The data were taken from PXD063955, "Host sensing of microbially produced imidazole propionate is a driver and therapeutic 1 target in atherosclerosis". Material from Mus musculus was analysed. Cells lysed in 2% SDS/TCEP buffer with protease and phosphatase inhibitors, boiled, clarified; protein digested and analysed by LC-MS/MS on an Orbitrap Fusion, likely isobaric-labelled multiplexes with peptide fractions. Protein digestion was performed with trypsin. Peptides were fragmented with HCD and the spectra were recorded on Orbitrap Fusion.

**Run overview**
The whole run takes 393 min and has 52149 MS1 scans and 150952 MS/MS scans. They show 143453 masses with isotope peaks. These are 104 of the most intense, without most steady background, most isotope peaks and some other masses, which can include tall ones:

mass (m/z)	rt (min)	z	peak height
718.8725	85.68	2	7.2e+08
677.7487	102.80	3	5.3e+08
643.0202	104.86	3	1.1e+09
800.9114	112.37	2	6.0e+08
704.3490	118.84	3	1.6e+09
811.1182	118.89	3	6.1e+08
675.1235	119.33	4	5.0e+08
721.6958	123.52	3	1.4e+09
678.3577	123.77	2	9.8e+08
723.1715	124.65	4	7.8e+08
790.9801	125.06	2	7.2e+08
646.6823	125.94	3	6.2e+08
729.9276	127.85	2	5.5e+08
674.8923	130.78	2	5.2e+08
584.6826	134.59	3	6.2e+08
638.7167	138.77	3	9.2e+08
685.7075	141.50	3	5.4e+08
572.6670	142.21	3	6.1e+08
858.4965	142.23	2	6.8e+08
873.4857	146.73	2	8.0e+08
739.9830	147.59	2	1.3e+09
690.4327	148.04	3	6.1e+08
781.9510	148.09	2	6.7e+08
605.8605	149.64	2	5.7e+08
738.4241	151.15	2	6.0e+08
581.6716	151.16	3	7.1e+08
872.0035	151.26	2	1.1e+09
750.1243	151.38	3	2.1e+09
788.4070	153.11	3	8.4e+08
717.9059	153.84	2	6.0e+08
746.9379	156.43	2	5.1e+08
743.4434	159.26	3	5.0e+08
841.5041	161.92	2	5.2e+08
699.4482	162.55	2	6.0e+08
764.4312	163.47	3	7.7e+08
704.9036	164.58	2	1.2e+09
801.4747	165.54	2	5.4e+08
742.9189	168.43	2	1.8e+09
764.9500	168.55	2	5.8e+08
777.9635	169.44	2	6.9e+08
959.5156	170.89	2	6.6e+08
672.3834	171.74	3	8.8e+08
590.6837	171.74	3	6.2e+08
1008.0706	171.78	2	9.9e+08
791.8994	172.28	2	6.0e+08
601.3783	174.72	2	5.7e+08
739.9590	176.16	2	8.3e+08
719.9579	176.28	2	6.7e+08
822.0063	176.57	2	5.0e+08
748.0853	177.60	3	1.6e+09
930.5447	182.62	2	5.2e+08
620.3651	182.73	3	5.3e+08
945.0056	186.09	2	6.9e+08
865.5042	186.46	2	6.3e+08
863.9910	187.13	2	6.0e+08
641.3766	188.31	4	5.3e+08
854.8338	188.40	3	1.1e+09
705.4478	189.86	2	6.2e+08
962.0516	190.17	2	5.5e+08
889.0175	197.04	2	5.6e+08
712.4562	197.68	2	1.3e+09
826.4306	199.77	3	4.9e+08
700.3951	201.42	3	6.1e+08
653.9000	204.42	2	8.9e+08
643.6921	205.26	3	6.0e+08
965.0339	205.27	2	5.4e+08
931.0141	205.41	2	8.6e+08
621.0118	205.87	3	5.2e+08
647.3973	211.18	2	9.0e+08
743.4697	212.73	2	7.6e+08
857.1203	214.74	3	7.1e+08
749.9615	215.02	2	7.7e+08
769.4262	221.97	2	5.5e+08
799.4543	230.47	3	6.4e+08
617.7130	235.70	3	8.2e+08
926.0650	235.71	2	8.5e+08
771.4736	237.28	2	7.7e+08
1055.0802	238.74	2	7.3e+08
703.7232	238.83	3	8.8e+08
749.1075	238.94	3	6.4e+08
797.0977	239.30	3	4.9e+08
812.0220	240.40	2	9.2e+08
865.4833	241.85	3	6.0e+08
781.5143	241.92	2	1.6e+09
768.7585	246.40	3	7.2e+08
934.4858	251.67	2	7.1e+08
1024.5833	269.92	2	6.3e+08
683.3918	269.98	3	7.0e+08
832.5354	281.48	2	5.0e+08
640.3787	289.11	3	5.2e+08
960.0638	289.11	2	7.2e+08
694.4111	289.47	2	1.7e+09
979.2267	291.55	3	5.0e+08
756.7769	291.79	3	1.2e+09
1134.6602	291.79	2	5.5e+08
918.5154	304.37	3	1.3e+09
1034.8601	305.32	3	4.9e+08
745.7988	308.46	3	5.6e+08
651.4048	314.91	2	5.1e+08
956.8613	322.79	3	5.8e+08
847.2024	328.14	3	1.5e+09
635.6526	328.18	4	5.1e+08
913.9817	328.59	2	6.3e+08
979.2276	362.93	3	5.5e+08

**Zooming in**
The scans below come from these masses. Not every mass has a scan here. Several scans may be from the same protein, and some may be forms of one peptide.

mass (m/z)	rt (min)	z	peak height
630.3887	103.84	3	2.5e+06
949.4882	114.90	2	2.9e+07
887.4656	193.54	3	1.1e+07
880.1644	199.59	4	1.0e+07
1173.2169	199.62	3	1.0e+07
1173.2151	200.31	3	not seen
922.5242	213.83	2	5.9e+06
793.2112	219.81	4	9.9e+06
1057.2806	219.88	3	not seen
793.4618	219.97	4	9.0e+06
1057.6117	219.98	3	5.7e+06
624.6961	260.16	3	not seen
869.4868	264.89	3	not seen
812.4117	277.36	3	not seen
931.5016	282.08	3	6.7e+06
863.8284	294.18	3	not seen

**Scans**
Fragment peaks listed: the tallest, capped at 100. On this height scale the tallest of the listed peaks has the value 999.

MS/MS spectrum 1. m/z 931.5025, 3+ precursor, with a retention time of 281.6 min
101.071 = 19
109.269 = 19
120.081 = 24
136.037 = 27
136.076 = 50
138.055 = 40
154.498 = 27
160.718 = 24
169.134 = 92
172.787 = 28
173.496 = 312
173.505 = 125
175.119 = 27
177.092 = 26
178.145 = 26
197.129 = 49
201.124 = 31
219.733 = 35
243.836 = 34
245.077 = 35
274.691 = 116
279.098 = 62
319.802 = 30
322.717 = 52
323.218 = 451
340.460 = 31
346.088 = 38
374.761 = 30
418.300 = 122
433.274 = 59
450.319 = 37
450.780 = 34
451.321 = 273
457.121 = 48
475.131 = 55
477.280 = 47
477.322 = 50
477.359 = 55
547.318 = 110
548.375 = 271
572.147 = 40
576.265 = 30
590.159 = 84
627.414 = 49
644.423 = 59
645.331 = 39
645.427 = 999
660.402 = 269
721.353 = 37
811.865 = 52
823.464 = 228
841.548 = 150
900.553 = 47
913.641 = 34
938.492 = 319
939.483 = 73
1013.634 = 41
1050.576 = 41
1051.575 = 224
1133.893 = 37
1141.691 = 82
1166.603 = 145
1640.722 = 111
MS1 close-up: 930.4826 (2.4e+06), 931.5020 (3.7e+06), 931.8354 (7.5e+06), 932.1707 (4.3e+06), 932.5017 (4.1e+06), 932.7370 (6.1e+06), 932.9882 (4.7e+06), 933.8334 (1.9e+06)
Annotation: 451.321: y1 | 548.375: y2 | 274.691: y2++ | 645.427: y3 | 323.218: y3++ | 841.548: y5 | 433.274: b1 | 547.318: b2 | 660.402: b3 | 823.464: b4 | 938.492: b5 | 1051.575: b6 | 1166.603: b7 | 1640.722: b11 | 627.414: y3-H2O | 169.134: internal VP-CO | 197.129: internal VP | 245.077: internal DE | 279.098: internal YD | 346.088: internal DDD | 475.131: internal DEDD | 101.071: Imm-Q | 136.076: Imm-Y
Sequence: [TMTpro]-QNLYDLDEDDDIVVPVPPK[TMTpro] [almost certain, 99%]

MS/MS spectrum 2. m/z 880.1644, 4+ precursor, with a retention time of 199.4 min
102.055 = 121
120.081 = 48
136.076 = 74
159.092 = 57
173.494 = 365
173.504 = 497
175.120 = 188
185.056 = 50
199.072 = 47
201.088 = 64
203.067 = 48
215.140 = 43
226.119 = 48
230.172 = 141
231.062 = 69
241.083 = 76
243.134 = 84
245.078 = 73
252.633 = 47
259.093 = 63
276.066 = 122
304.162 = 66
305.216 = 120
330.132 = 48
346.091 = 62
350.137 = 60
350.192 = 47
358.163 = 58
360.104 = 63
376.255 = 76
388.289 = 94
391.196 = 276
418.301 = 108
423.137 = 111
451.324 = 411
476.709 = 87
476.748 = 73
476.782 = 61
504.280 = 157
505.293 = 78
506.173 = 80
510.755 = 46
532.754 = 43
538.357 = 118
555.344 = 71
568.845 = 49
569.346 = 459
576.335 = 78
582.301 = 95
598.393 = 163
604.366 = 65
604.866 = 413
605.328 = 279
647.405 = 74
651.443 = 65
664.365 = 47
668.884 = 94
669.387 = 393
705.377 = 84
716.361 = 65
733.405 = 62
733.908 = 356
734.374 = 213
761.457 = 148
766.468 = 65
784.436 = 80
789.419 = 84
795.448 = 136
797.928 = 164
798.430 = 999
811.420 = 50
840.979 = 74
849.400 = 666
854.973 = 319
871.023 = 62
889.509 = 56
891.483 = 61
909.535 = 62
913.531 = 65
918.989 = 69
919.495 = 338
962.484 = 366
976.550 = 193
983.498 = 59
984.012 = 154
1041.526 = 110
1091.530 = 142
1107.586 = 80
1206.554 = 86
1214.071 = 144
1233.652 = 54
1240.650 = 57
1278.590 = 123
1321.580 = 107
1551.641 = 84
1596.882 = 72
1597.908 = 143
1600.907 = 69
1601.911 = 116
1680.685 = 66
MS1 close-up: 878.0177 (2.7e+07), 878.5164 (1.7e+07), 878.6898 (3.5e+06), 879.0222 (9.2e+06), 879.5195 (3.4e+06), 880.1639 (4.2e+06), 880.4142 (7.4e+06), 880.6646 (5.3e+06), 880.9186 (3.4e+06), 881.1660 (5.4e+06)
Annotation: 175.120: y1 | 304.162: y2 | 391.196: y3 | 504.280: y4 | 605.328: y5 | 734.374: y6 | 849.400: y7 | 962.484: y8 | 1091.530: y9 | 1206.554: y10 | 1321.580: y11 | 1551.641: y13 | 1680.685: y14 | 376.255: b1 | 505.293: b2 | 576.335: b3 | 705.377: b4 | 569.346: b5++ | 604.866: b6++ | 669.387: b7++ | 733.908: b8++ | 798.430: b9++ | 854.973: b10++ | 919.495: b11++ | 984.012: b12++ | 1041.526: b13++ | 1214.071: b16++ | 1278.590: b17++ | 716.361: y6-H2O | 789.419: b9-H2O++ | 201.088: internal EA | 203.067: internal DD-CO | 215.140: internal TL | 231.062: internal DD | 241.083: internal EE-H2O | 243.134: internal EL | 245.078: internal ED | 259.093: internal EE | 330.132: internal EAE | 346.091: internal DDD | 358.163: internal DEL | 360.104: internal EDD | 102.055: Imm-E | 305.216: cleaved tag
Sequence: [TMTpro]-AEAEK[TMTpro]AEEELEEDDDDELDETLSER [almost certain, 99%]

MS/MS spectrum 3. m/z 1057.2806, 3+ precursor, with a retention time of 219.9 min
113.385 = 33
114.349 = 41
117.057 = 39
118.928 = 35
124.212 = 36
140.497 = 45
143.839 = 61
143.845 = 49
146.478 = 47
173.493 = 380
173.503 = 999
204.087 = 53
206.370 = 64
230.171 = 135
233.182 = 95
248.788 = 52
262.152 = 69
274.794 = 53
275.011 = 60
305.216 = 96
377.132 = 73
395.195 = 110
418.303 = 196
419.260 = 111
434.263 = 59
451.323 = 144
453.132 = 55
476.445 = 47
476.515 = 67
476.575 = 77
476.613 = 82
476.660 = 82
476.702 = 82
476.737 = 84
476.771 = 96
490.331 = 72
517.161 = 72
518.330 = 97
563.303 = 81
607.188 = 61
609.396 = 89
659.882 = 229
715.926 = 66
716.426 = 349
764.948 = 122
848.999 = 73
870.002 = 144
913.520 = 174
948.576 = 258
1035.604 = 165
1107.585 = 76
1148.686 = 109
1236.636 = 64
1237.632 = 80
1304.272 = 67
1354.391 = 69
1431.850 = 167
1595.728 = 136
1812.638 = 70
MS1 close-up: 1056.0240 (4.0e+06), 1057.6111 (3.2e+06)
Annotation: 451.323: y1 | 609.396: y3 | 948.576: y6 | 1035.604: y7 | 1148.686: y8 | 870.002: y14++ | 1304.272: y19++ | 434.263: b1 | 563.303: b2 | 659.882: b6++ | 1431.850: b7 | 716.426: b7++ | 764.948: b8++ | 848.999: b10++ | 913.520: b11++ | 395.195: internal PPAE | 305.216: cleaved tag
Sequence: [TMTpro]-EEPPK[TMTpro]ELPPAEPVLSPLEGTK[TMTpro] [almost certain, 99%]

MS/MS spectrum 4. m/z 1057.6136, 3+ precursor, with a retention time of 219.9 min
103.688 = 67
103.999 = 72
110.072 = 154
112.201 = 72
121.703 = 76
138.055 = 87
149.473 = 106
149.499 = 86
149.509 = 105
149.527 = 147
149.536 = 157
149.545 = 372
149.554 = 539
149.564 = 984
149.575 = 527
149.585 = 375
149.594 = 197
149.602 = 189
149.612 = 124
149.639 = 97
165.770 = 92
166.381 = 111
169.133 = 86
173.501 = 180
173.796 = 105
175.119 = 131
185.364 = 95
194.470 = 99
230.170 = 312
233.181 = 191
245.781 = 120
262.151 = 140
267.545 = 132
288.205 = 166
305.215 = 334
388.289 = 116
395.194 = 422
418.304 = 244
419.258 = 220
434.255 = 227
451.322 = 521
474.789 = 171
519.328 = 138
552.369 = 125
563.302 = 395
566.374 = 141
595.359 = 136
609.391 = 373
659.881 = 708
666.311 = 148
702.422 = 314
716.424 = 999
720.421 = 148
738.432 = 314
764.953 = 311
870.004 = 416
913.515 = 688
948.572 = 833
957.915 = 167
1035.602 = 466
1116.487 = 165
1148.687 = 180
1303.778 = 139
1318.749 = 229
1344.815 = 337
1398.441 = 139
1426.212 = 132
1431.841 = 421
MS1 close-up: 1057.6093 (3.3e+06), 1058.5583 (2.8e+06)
Annotation: 451.322: y1 | 552.369: y2 | 609.391: y3 | 738.432: y4 | 948.572: y6 | 474.789: y6++ | 1035.602: y7 | 1148.687: y8 | 1344.815: y10 | 870.004: y14++ | 434.255: b1 | 563.302: b2 | 595.359: b5++ | 1318.749: b6 | 659.881: b6++ | 1431.841: b7 | 716.424: b7++ | 764.953: b8++ | 913.515: b11++ | 720.421: y4-H2O | 395.194: internal PPAE | 305.215: cleaved tag
Sequence: [TMTpro]-EEPPK[TMTpro]ELPPAEPVLSPLEGTK[TMTpro] at M+1 [almost certain, 99%]

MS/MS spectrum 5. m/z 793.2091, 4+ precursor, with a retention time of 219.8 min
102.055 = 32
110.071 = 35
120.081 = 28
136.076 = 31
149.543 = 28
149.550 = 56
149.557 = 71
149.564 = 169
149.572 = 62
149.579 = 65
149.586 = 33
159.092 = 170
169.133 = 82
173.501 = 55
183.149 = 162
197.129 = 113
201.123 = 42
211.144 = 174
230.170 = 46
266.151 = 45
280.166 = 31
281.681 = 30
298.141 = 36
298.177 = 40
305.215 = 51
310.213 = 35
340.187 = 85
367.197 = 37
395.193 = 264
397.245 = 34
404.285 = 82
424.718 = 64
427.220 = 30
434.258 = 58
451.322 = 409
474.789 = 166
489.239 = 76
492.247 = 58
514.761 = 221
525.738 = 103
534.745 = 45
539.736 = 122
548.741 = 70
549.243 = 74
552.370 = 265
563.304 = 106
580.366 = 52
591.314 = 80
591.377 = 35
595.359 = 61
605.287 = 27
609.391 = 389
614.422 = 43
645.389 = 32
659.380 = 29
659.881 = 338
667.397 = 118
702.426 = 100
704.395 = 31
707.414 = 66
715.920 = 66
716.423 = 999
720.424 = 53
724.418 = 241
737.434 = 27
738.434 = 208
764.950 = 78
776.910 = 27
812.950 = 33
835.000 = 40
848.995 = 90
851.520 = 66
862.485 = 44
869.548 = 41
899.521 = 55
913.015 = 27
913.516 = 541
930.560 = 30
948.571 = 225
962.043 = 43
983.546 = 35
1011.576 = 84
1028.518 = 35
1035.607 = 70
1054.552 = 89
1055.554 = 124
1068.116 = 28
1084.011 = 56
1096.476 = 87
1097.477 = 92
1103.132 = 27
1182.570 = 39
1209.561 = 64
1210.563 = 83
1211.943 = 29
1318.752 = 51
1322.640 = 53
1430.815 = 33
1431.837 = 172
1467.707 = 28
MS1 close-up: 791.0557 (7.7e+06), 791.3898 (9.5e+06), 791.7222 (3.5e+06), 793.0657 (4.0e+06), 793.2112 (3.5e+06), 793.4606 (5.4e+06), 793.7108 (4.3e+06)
The same neutral mass as scan 3, at another charge and at about the same time. Recurring here: scan 3's b7++, b8++, b10++, b11++, y1, y3, y6 and y7.
Annotation: 451.322: y1 | 552.370: y2 | 609.391: y3 | 738.434: y4 | 851.520: y5 | 948.571: y6 | 474.789: y6++ | 1035.607: y7 | 737.434: y11++ | 434.258: b1 | 563.304: b2 | 595.359: b5++ | 1318.752: b6 | 659.881: b6++ | 1431.837: b7 | 716.423: b7++ | 764.950: b8++ | 848.995: b10++ | 913.516: b11++ | 962.043: b12++ | 1011.576: b13++ | 1068.116: b14++ | 591.377: y3-H2O | 720.424: y4-H2O | 930.560: y6-H2O | 707.414: b7-H2O++ | 1103.132: b15-NH3++ | 169.133: internal PV-CO | 183.149: internal LP-CO | 197.129: internal PV | 201.123: internal LS | 211.144: internal LP | 266.151: internal PPA | 280.166: internal LSP-H2O | 298.141: internal PAE | 298.177: internal LSP | 310.213: internal PVL | 340.187: internal ELP | 395.193: internal PPAE | 397.245: internal PVLS | 427.220: internal SPLE | 492.247: internal PPAEP | 591.314: internal PPAEPV | 869.548: internal PPK[TMTpro]EL | 102.055: Imm-E | 305.215: cleaved tag
Sequence: [TMTpro]-EEPPK[TMTpro]ELPPAEPVLSPLEGTK[TMTpro] [almost certain, 99%]

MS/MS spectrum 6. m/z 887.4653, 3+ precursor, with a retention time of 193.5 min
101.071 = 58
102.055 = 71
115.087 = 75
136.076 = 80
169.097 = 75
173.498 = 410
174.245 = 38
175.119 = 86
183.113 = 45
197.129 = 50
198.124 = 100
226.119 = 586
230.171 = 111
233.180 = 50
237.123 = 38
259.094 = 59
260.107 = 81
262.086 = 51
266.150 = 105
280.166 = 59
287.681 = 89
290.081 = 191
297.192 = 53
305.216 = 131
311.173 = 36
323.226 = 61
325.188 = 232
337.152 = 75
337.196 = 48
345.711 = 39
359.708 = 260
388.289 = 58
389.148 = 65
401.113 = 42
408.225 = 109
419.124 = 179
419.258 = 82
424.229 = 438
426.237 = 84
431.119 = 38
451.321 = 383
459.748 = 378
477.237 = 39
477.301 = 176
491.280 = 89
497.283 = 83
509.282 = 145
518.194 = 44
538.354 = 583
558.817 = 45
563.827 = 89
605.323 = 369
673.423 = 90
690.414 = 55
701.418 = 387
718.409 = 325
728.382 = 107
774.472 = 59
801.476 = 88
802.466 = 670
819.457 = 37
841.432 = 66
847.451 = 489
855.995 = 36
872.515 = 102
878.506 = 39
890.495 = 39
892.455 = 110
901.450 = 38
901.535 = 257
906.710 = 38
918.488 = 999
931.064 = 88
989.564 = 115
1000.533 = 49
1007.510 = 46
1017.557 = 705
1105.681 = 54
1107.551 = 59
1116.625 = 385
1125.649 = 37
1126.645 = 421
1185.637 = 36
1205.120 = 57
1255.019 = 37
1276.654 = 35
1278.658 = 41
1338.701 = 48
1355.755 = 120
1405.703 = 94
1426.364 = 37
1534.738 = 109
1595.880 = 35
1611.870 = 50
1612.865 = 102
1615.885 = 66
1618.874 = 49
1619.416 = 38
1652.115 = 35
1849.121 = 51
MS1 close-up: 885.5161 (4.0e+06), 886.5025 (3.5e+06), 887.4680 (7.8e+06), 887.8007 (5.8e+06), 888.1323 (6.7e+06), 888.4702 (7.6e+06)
Annotation: 451.321: y1 | 538.354: y2 | 701.418: y3 | 802.466: y4 | 901.535: y5 | 1126.645: y7 | 563.827: y7++ | 491.280: b2 | 605.323: b3 | 718.409: b4 | 847.451: b5 | 918.488: b6 | 1017.557: b7 | 1116.625: b8 | 1276.654: b9 | 1405.703: b10 | 1534.738: b11 | 1000.533: b7-NH3 | 690.414: a4 | 819.457: a5 | 890.495: a6 | 989.564: a7 | 198.124: internal PQ-CO | 226.119: internal PQ | 259.094: internal EE | 260.107: internal VC[Carbamidomethyl] | 262.086: internal C[Carbamidomethyl]E-CO | 290.081: internal C[Carbamidomethyl]E | 325.188: internal PQV | 389.148: internal VC[Carbamidomethyl]E | 401.113: internal C[Carbamidomethyl]EE-H2O | 419.124: internal C[Carbamidomethyl]EE | 426.237: internal PQVT | 518.194: internal VC[Carbamidomethyl]EE | 101.071: Imm-Q | 102.055: Imm-E | 136.076: Imm-Y | 305.216: cleaved tag
Sequence: [TMTpro]-GENLEAVVC[Carbamidomethyl]EEPQVTYSK[TMTpro] [almost certain, 99%]

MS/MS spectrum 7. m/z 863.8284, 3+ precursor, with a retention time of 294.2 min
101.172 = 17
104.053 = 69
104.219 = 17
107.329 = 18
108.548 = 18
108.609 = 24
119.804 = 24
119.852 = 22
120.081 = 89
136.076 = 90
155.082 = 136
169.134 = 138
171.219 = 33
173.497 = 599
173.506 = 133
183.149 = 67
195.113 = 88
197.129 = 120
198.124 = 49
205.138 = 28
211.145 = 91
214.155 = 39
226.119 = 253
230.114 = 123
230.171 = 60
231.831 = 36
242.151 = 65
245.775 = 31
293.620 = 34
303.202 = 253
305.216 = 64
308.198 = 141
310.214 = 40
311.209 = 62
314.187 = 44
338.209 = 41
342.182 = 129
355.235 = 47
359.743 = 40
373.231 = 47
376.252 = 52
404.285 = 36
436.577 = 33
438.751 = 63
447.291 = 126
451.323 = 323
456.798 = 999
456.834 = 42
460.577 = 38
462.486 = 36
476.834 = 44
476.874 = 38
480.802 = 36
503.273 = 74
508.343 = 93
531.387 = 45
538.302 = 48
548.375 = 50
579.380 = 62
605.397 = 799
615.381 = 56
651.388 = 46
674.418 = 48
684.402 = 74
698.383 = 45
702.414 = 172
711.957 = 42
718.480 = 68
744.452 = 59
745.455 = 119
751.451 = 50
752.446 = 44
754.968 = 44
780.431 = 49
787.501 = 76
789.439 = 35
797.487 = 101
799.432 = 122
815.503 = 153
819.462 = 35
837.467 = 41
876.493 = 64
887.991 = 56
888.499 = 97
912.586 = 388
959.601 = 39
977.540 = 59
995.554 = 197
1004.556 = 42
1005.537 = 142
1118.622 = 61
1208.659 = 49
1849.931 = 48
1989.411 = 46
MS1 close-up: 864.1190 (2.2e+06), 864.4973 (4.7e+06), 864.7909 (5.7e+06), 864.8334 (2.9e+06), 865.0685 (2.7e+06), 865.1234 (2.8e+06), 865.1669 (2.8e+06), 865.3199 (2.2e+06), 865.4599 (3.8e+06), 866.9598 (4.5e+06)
Annotation: 451.323: y1 | 508.343: y2 | 605.397: y3 | 303.202: y3++ | 718.480: y4 | 359.743: y4++ | 912.586: y6 | 456.798: y6++ | 242.151: b2 | 355.235: b3 | 1208.659: b13 | 338.209: b3-NH3 | 876.493: b9-H2O | 214.155: a2 | 226.119: internal PGA | 308.198: internal LPP | 104.053: Imm-M | 305.216: cleaved tag
Sequence: QILLGPNTGLSGGMPGALPPLPGK[TMTpro] [highly likely, 90%]

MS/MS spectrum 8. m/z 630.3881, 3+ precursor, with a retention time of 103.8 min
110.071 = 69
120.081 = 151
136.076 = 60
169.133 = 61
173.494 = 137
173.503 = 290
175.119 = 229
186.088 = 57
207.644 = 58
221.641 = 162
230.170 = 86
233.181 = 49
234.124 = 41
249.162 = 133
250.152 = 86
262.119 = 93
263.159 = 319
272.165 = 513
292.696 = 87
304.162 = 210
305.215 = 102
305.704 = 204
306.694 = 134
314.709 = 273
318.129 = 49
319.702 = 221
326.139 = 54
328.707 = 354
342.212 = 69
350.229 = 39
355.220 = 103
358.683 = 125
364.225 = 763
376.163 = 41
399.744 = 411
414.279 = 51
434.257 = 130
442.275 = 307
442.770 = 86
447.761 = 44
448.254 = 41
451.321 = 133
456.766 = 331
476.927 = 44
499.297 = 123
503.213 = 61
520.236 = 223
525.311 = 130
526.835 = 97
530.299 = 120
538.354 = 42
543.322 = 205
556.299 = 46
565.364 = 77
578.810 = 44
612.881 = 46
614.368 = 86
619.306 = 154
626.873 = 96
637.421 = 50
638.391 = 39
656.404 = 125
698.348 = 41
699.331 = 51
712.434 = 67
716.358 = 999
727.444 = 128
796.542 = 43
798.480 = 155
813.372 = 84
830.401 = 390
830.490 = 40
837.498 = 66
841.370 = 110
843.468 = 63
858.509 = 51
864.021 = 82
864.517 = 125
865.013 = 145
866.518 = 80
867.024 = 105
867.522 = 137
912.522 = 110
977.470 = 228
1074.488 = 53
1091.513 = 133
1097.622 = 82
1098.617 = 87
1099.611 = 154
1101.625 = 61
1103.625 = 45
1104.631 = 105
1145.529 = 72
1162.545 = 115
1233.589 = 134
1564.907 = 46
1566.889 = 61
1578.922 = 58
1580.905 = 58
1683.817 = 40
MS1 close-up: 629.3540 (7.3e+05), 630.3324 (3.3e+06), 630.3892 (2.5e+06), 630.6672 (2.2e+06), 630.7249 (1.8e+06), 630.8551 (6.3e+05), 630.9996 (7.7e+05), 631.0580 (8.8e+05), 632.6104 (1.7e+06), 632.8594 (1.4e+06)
Annotation: 451.321: y1 | 538.354: y2 | 637.421: y3 | 442.275: b1 | 221.641: b1++ | 499.297: b2 | 250.152: b2++ | 306.694: b3++ | 342.212: b4++ | 912.522: b6 | 456.766: b6++ | 626.873: b9++ | 447.761: b6-H2O++ | 448.254: b6-NH3++ | 414.279: a1 | 110.071: Imm-H | 305.215: cleaved tag
Sequence: [TMTpro]-HGLATQRALVSK[TMTpro] [more likely than not, 80%]

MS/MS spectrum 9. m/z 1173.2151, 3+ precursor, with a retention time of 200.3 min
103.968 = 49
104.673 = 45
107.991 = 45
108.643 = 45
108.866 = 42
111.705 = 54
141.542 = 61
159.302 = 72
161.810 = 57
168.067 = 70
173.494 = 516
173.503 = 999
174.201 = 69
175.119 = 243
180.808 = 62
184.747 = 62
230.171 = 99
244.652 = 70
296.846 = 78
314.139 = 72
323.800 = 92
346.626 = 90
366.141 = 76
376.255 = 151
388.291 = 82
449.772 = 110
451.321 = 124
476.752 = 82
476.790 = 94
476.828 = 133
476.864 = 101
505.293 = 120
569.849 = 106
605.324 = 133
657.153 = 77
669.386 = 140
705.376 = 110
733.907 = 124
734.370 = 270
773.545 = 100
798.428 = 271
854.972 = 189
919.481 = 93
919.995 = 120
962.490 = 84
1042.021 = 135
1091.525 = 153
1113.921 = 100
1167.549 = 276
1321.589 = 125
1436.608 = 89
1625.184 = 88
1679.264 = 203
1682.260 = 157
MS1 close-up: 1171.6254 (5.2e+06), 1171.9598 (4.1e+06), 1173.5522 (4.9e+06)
The same neutral mass as scan 2, in a different charge state. The peaks in common include that scan's b10++, b11++, y1, y5, y6, y8, y9 and y11.
Annotation: 175.119: y1 | 605.324: y5 | 734.370: y6 | 962.490: y8 | 1091.525: y9 | 1321.589: y11 | 1436.608: y12 | 376.255: b1 | 505.293: b2 | 705.376: b4 | 669.386: b7++ | 733.907: b8++ | 798.428: b9++ | 854.972: b10++ | 919.481: b11++ | 1167.549: precursor-NH3+++
Sequence: [TMTpro]-AEAEK[TMTpro]AEEELEEDDDDELDETLSER [almost certain, 99%]

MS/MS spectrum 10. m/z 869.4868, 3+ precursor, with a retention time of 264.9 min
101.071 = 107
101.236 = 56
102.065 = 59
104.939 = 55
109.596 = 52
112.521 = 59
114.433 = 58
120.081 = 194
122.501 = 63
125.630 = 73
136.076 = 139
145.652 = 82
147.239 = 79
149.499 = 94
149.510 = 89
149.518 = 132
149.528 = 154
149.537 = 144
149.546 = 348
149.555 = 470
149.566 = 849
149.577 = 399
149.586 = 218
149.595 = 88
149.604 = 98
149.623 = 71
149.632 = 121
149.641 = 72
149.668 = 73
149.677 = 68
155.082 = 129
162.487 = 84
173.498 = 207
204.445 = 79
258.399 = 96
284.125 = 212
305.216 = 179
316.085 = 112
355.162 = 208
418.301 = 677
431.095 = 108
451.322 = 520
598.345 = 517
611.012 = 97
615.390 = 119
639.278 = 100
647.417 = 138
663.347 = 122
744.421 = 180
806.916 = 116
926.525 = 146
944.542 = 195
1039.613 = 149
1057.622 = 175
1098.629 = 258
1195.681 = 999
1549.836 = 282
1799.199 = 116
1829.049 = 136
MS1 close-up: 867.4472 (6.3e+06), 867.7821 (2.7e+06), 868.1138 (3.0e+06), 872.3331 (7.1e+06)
Annotation: 1098.629: y11 | 1195.681: y12 | 598.345: y12++ | 1549.836: y16 | 418.301: b1 | 744.421: b5 | 944.542: b7 | 1057.622: b8 | 926.525: b7-H2O | 1039.613: b8-H2O | 284.125: internal PGE | 355.162: internal PGEA | 101.071: Imm-Q | 305.216: cleaved tag
Sequence: [TMTpro]-LPGGDLSLPGEAPPATVQAATLAR [highly likely, 90%]

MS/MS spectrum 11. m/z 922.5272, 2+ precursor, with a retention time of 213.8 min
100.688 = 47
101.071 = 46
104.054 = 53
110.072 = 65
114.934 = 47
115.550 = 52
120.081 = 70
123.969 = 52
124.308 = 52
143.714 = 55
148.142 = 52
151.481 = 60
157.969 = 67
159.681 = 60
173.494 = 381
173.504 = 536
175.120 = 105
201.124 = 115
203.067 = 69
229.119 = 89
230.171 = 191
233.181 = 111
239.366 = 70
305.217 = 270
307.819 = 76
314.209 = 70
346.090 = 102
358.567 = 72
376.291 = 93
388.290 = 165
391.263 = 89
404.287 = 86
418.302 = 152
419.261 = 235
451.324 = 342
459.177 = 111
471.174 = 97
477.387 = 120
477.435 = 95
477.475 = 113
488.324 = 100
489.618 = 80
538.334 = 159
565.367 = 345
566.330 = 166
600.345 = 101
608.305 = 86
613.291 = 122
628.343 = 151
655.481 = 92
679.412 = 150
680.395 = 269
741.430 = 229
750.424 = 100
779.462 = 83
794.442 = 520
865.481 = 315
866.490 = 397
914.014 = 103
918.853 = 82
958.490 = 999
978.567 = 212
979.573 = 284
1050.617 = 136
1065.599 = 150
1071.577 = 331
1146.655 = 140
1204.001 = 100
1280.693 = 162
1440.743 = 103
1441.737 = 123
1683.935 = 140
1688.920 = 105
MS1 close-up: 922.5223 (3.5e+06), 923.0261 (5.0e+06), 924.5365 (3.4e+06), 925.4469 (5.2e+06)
Annotation: 451.324: y1 | 680.395: y3 | 866.490: y5 | 565.367: b2 | 978.567: b6 | 1146.655: b8-H2O | 914.014: precursor-NH3++ | 101.071: Imm-Q | 120.081: Imm-F | 305.217: cleaved tag
Sequence: [TMTpro]-FLVGQEVSDNK[TMTpro] [more likely than not, 80%]; else [TMTpro]-FLVGQESVDNK[TMTpro] [less likely, 10%]

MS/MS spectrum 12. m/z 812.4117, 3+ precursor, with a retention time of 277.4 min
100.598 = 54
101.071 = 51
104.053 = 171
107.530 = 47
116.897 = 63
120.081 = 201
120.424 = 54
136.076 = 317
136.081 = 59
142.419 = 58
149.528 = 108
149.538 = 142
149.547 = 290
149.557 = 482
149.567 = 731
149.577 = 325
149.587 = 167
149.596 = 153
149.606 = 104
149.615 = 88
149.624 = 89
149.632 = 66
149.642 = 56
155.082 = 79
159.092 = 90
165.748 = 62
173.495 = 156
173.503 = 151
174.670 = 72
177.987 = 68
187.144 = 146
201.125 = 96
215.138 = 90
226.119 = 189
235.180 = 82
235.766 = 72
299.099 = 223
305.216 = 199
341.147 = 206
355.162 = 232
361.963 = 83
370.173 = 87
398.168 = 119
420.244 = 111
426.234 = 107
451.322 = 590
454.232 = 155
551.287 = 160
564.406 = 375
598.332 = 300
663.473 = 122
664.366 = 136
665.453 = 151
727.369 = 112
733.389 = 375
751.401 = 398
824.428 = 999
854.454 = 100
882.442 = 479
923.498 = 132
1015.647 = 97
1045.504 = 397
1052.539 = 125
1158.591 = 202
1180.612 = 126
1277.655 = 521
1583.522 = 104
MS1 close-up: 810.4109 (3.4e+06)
Annotation: 598.332: y6 | 727.369: y7 | 824.428: y8 | 923.498: y9 | 1052.539: y10 | 1180.612: y12 | 1277.655: y13 | 420.244: b1 | 551.287: b2 | 664.366: b3 | 751.401: b4 | 882.442: b5 | 1045.504: b6 | 1158.591: b7 | 733.389: b4-H2O | 226.119: internal PGA | 355.162: internal PGAE | 454.232: internal PGAEV | 104.053: Imm-M | 136.076: Imm-Y | 305.216: cleaved tag
Sequence: [TMTpro]-DMISMYLPGAEVPEPAAPSR [almost certain, 99%]

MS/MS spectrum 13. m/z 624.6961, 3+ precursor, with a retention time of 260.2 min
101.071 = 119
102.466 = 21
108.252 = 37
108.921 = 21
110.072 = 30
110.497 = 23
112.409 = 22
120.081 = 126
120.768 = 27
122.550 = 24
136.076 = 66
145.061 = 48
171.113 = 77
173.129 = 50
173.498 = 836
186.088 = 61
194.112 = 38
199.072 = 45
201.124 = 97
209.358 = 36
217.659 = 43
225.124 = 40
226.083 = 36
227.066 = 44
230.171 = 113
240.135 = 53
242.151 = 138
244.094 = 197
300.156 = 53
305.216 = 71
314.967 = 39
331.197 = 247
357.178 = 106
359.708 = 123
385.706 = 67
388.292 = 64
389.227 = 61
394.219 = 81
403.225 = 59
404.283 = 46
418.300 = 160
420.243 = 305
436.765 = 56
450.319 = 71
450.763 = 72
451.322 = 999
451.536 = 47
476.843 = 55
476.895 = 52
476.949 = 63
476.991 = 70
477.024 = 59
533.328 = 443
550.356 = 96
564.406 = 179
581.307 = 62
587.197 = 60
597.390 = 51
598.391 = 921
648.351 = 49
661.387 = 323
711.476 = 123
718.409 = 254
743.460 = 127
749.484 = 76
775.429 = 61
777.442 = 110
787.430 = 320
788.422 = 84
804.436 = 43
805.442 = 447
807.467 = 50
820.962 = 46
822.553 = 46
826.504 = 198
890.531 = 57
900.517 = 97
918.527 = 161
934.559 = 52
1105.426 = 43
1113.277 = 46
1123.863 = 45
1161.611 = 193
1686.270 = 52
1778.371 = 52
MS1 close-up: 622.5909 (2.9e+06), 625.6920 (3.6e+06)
Annotation: 451.322: y1 | 598.391: y2 | 711.476: y3 | 826.504: y4 | 420.243: b1 | 533.328: b2 | 661.387: b3 | 718.409: b4 | 805.442: b5 | 918.527: b6 | 1161.611: b8 | 787.430: b5-H2O | 788.422: b5-NH3 | 900.517: b6-H2O | 777.442: a5 | 890.531: a6 | 145.061: internal GS | 173.129: internal SL-CO | 186.088: internal QG | 201.124: internal SL | 242.151: internal IQ | 244.094: internal QD | 357.178: internal LQD | 101.071: Imm-Q | 120.081: Imm-F | 305.216: cleaved tag
Sequence: [TMTpro]-DIQGSLQDIFK[TMTpro] [almost certain, 99%]

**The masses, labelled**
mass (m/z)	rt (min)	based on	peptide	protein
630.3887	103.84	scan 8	[TMTpro]-HGLATQRALVSK[TMTpro] (uncertain)	Dock6, if the peptide is right
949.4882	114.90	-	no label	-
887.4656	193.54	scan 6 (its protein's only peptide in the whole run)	[TMTpro]-GENLEAVVC[Carbamidomethyl]EEPQVTYSK[TMTpro]	Cd99l2 (rests on one peptide)
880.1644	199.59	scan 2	[TMTpro]-AEAEK[TMTpro]AEEELEEDDDDELDETLSER	Tomm22
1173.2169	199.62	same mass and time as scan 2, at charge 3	[TMTpro]-AEAEK[TMTpro]AEEELEEDDDDELDETLSER	Tomm22
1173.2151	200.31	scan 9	[TMTpro]-AEAEK[TMTpro]AEEELEEDDDDELDETLSER	Tomm22
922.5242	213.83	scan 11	[TMTpro]-FLVGQEVSDNK[TMTpro] (uncertain)	Atrip, if the peptide is right
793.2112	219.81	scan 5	[TMTpro]-EEPPK[TMTpro]ELPPAEPVLSPLEGTK[TMTpro]	Poldip3
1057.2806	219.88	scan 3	[TMTpro]-EEPPK[TMTpro]ELPPAEPVLSPLEGTK[TMTpro]	Poldip3
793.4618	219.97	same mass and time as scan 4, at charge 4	[TMTpro]-EEPPK[TMTpro]ELPPAEPVLSPLEGTK[TMTpro] at M+1	Poldip3
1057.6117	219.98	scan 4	[TMTpro]-EEPPK[TMTpro]ELPPAEPVLSPLEGTK[TMTpro] at M+1	Poldip3
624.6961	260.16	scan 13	[TMTpro]-DIQGSLQDIFK[TMTpro]	Cdh13
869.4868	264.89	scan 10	[TMTpro]-LPGGDLSLPGEAPPATVQAATLAR	Dock6
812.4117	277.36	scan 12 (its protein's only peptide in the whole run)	[TMTpro]-DMISMYLPGAEVPEPAAPSR	Sox2 (rests on one peptide)
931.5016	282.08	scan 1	[TMTpro]-QNLYDLDEDDDIVVPVPPK[TMTpro]	Poldip3
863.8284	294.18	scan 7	QILLGPNTGLSGGMPGALPPLPGK[TMTpro]	Tomm22

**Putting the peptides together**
- Scans 1, 3, 4 and 5: 2 peptides of Polymerase delta-interacting protein 3 (Poldip3, Q8BG81). These scans cover residues 179-197 and 261-281 of its 420 residues.
- Scans 2, 7 and 9: 2 peptides of Mitochondrial import receptor subunit TOM22 homolog (Tomm22, Q9CPQ3). These scans cover residues 23-47 and 118-141 of its 142 residues.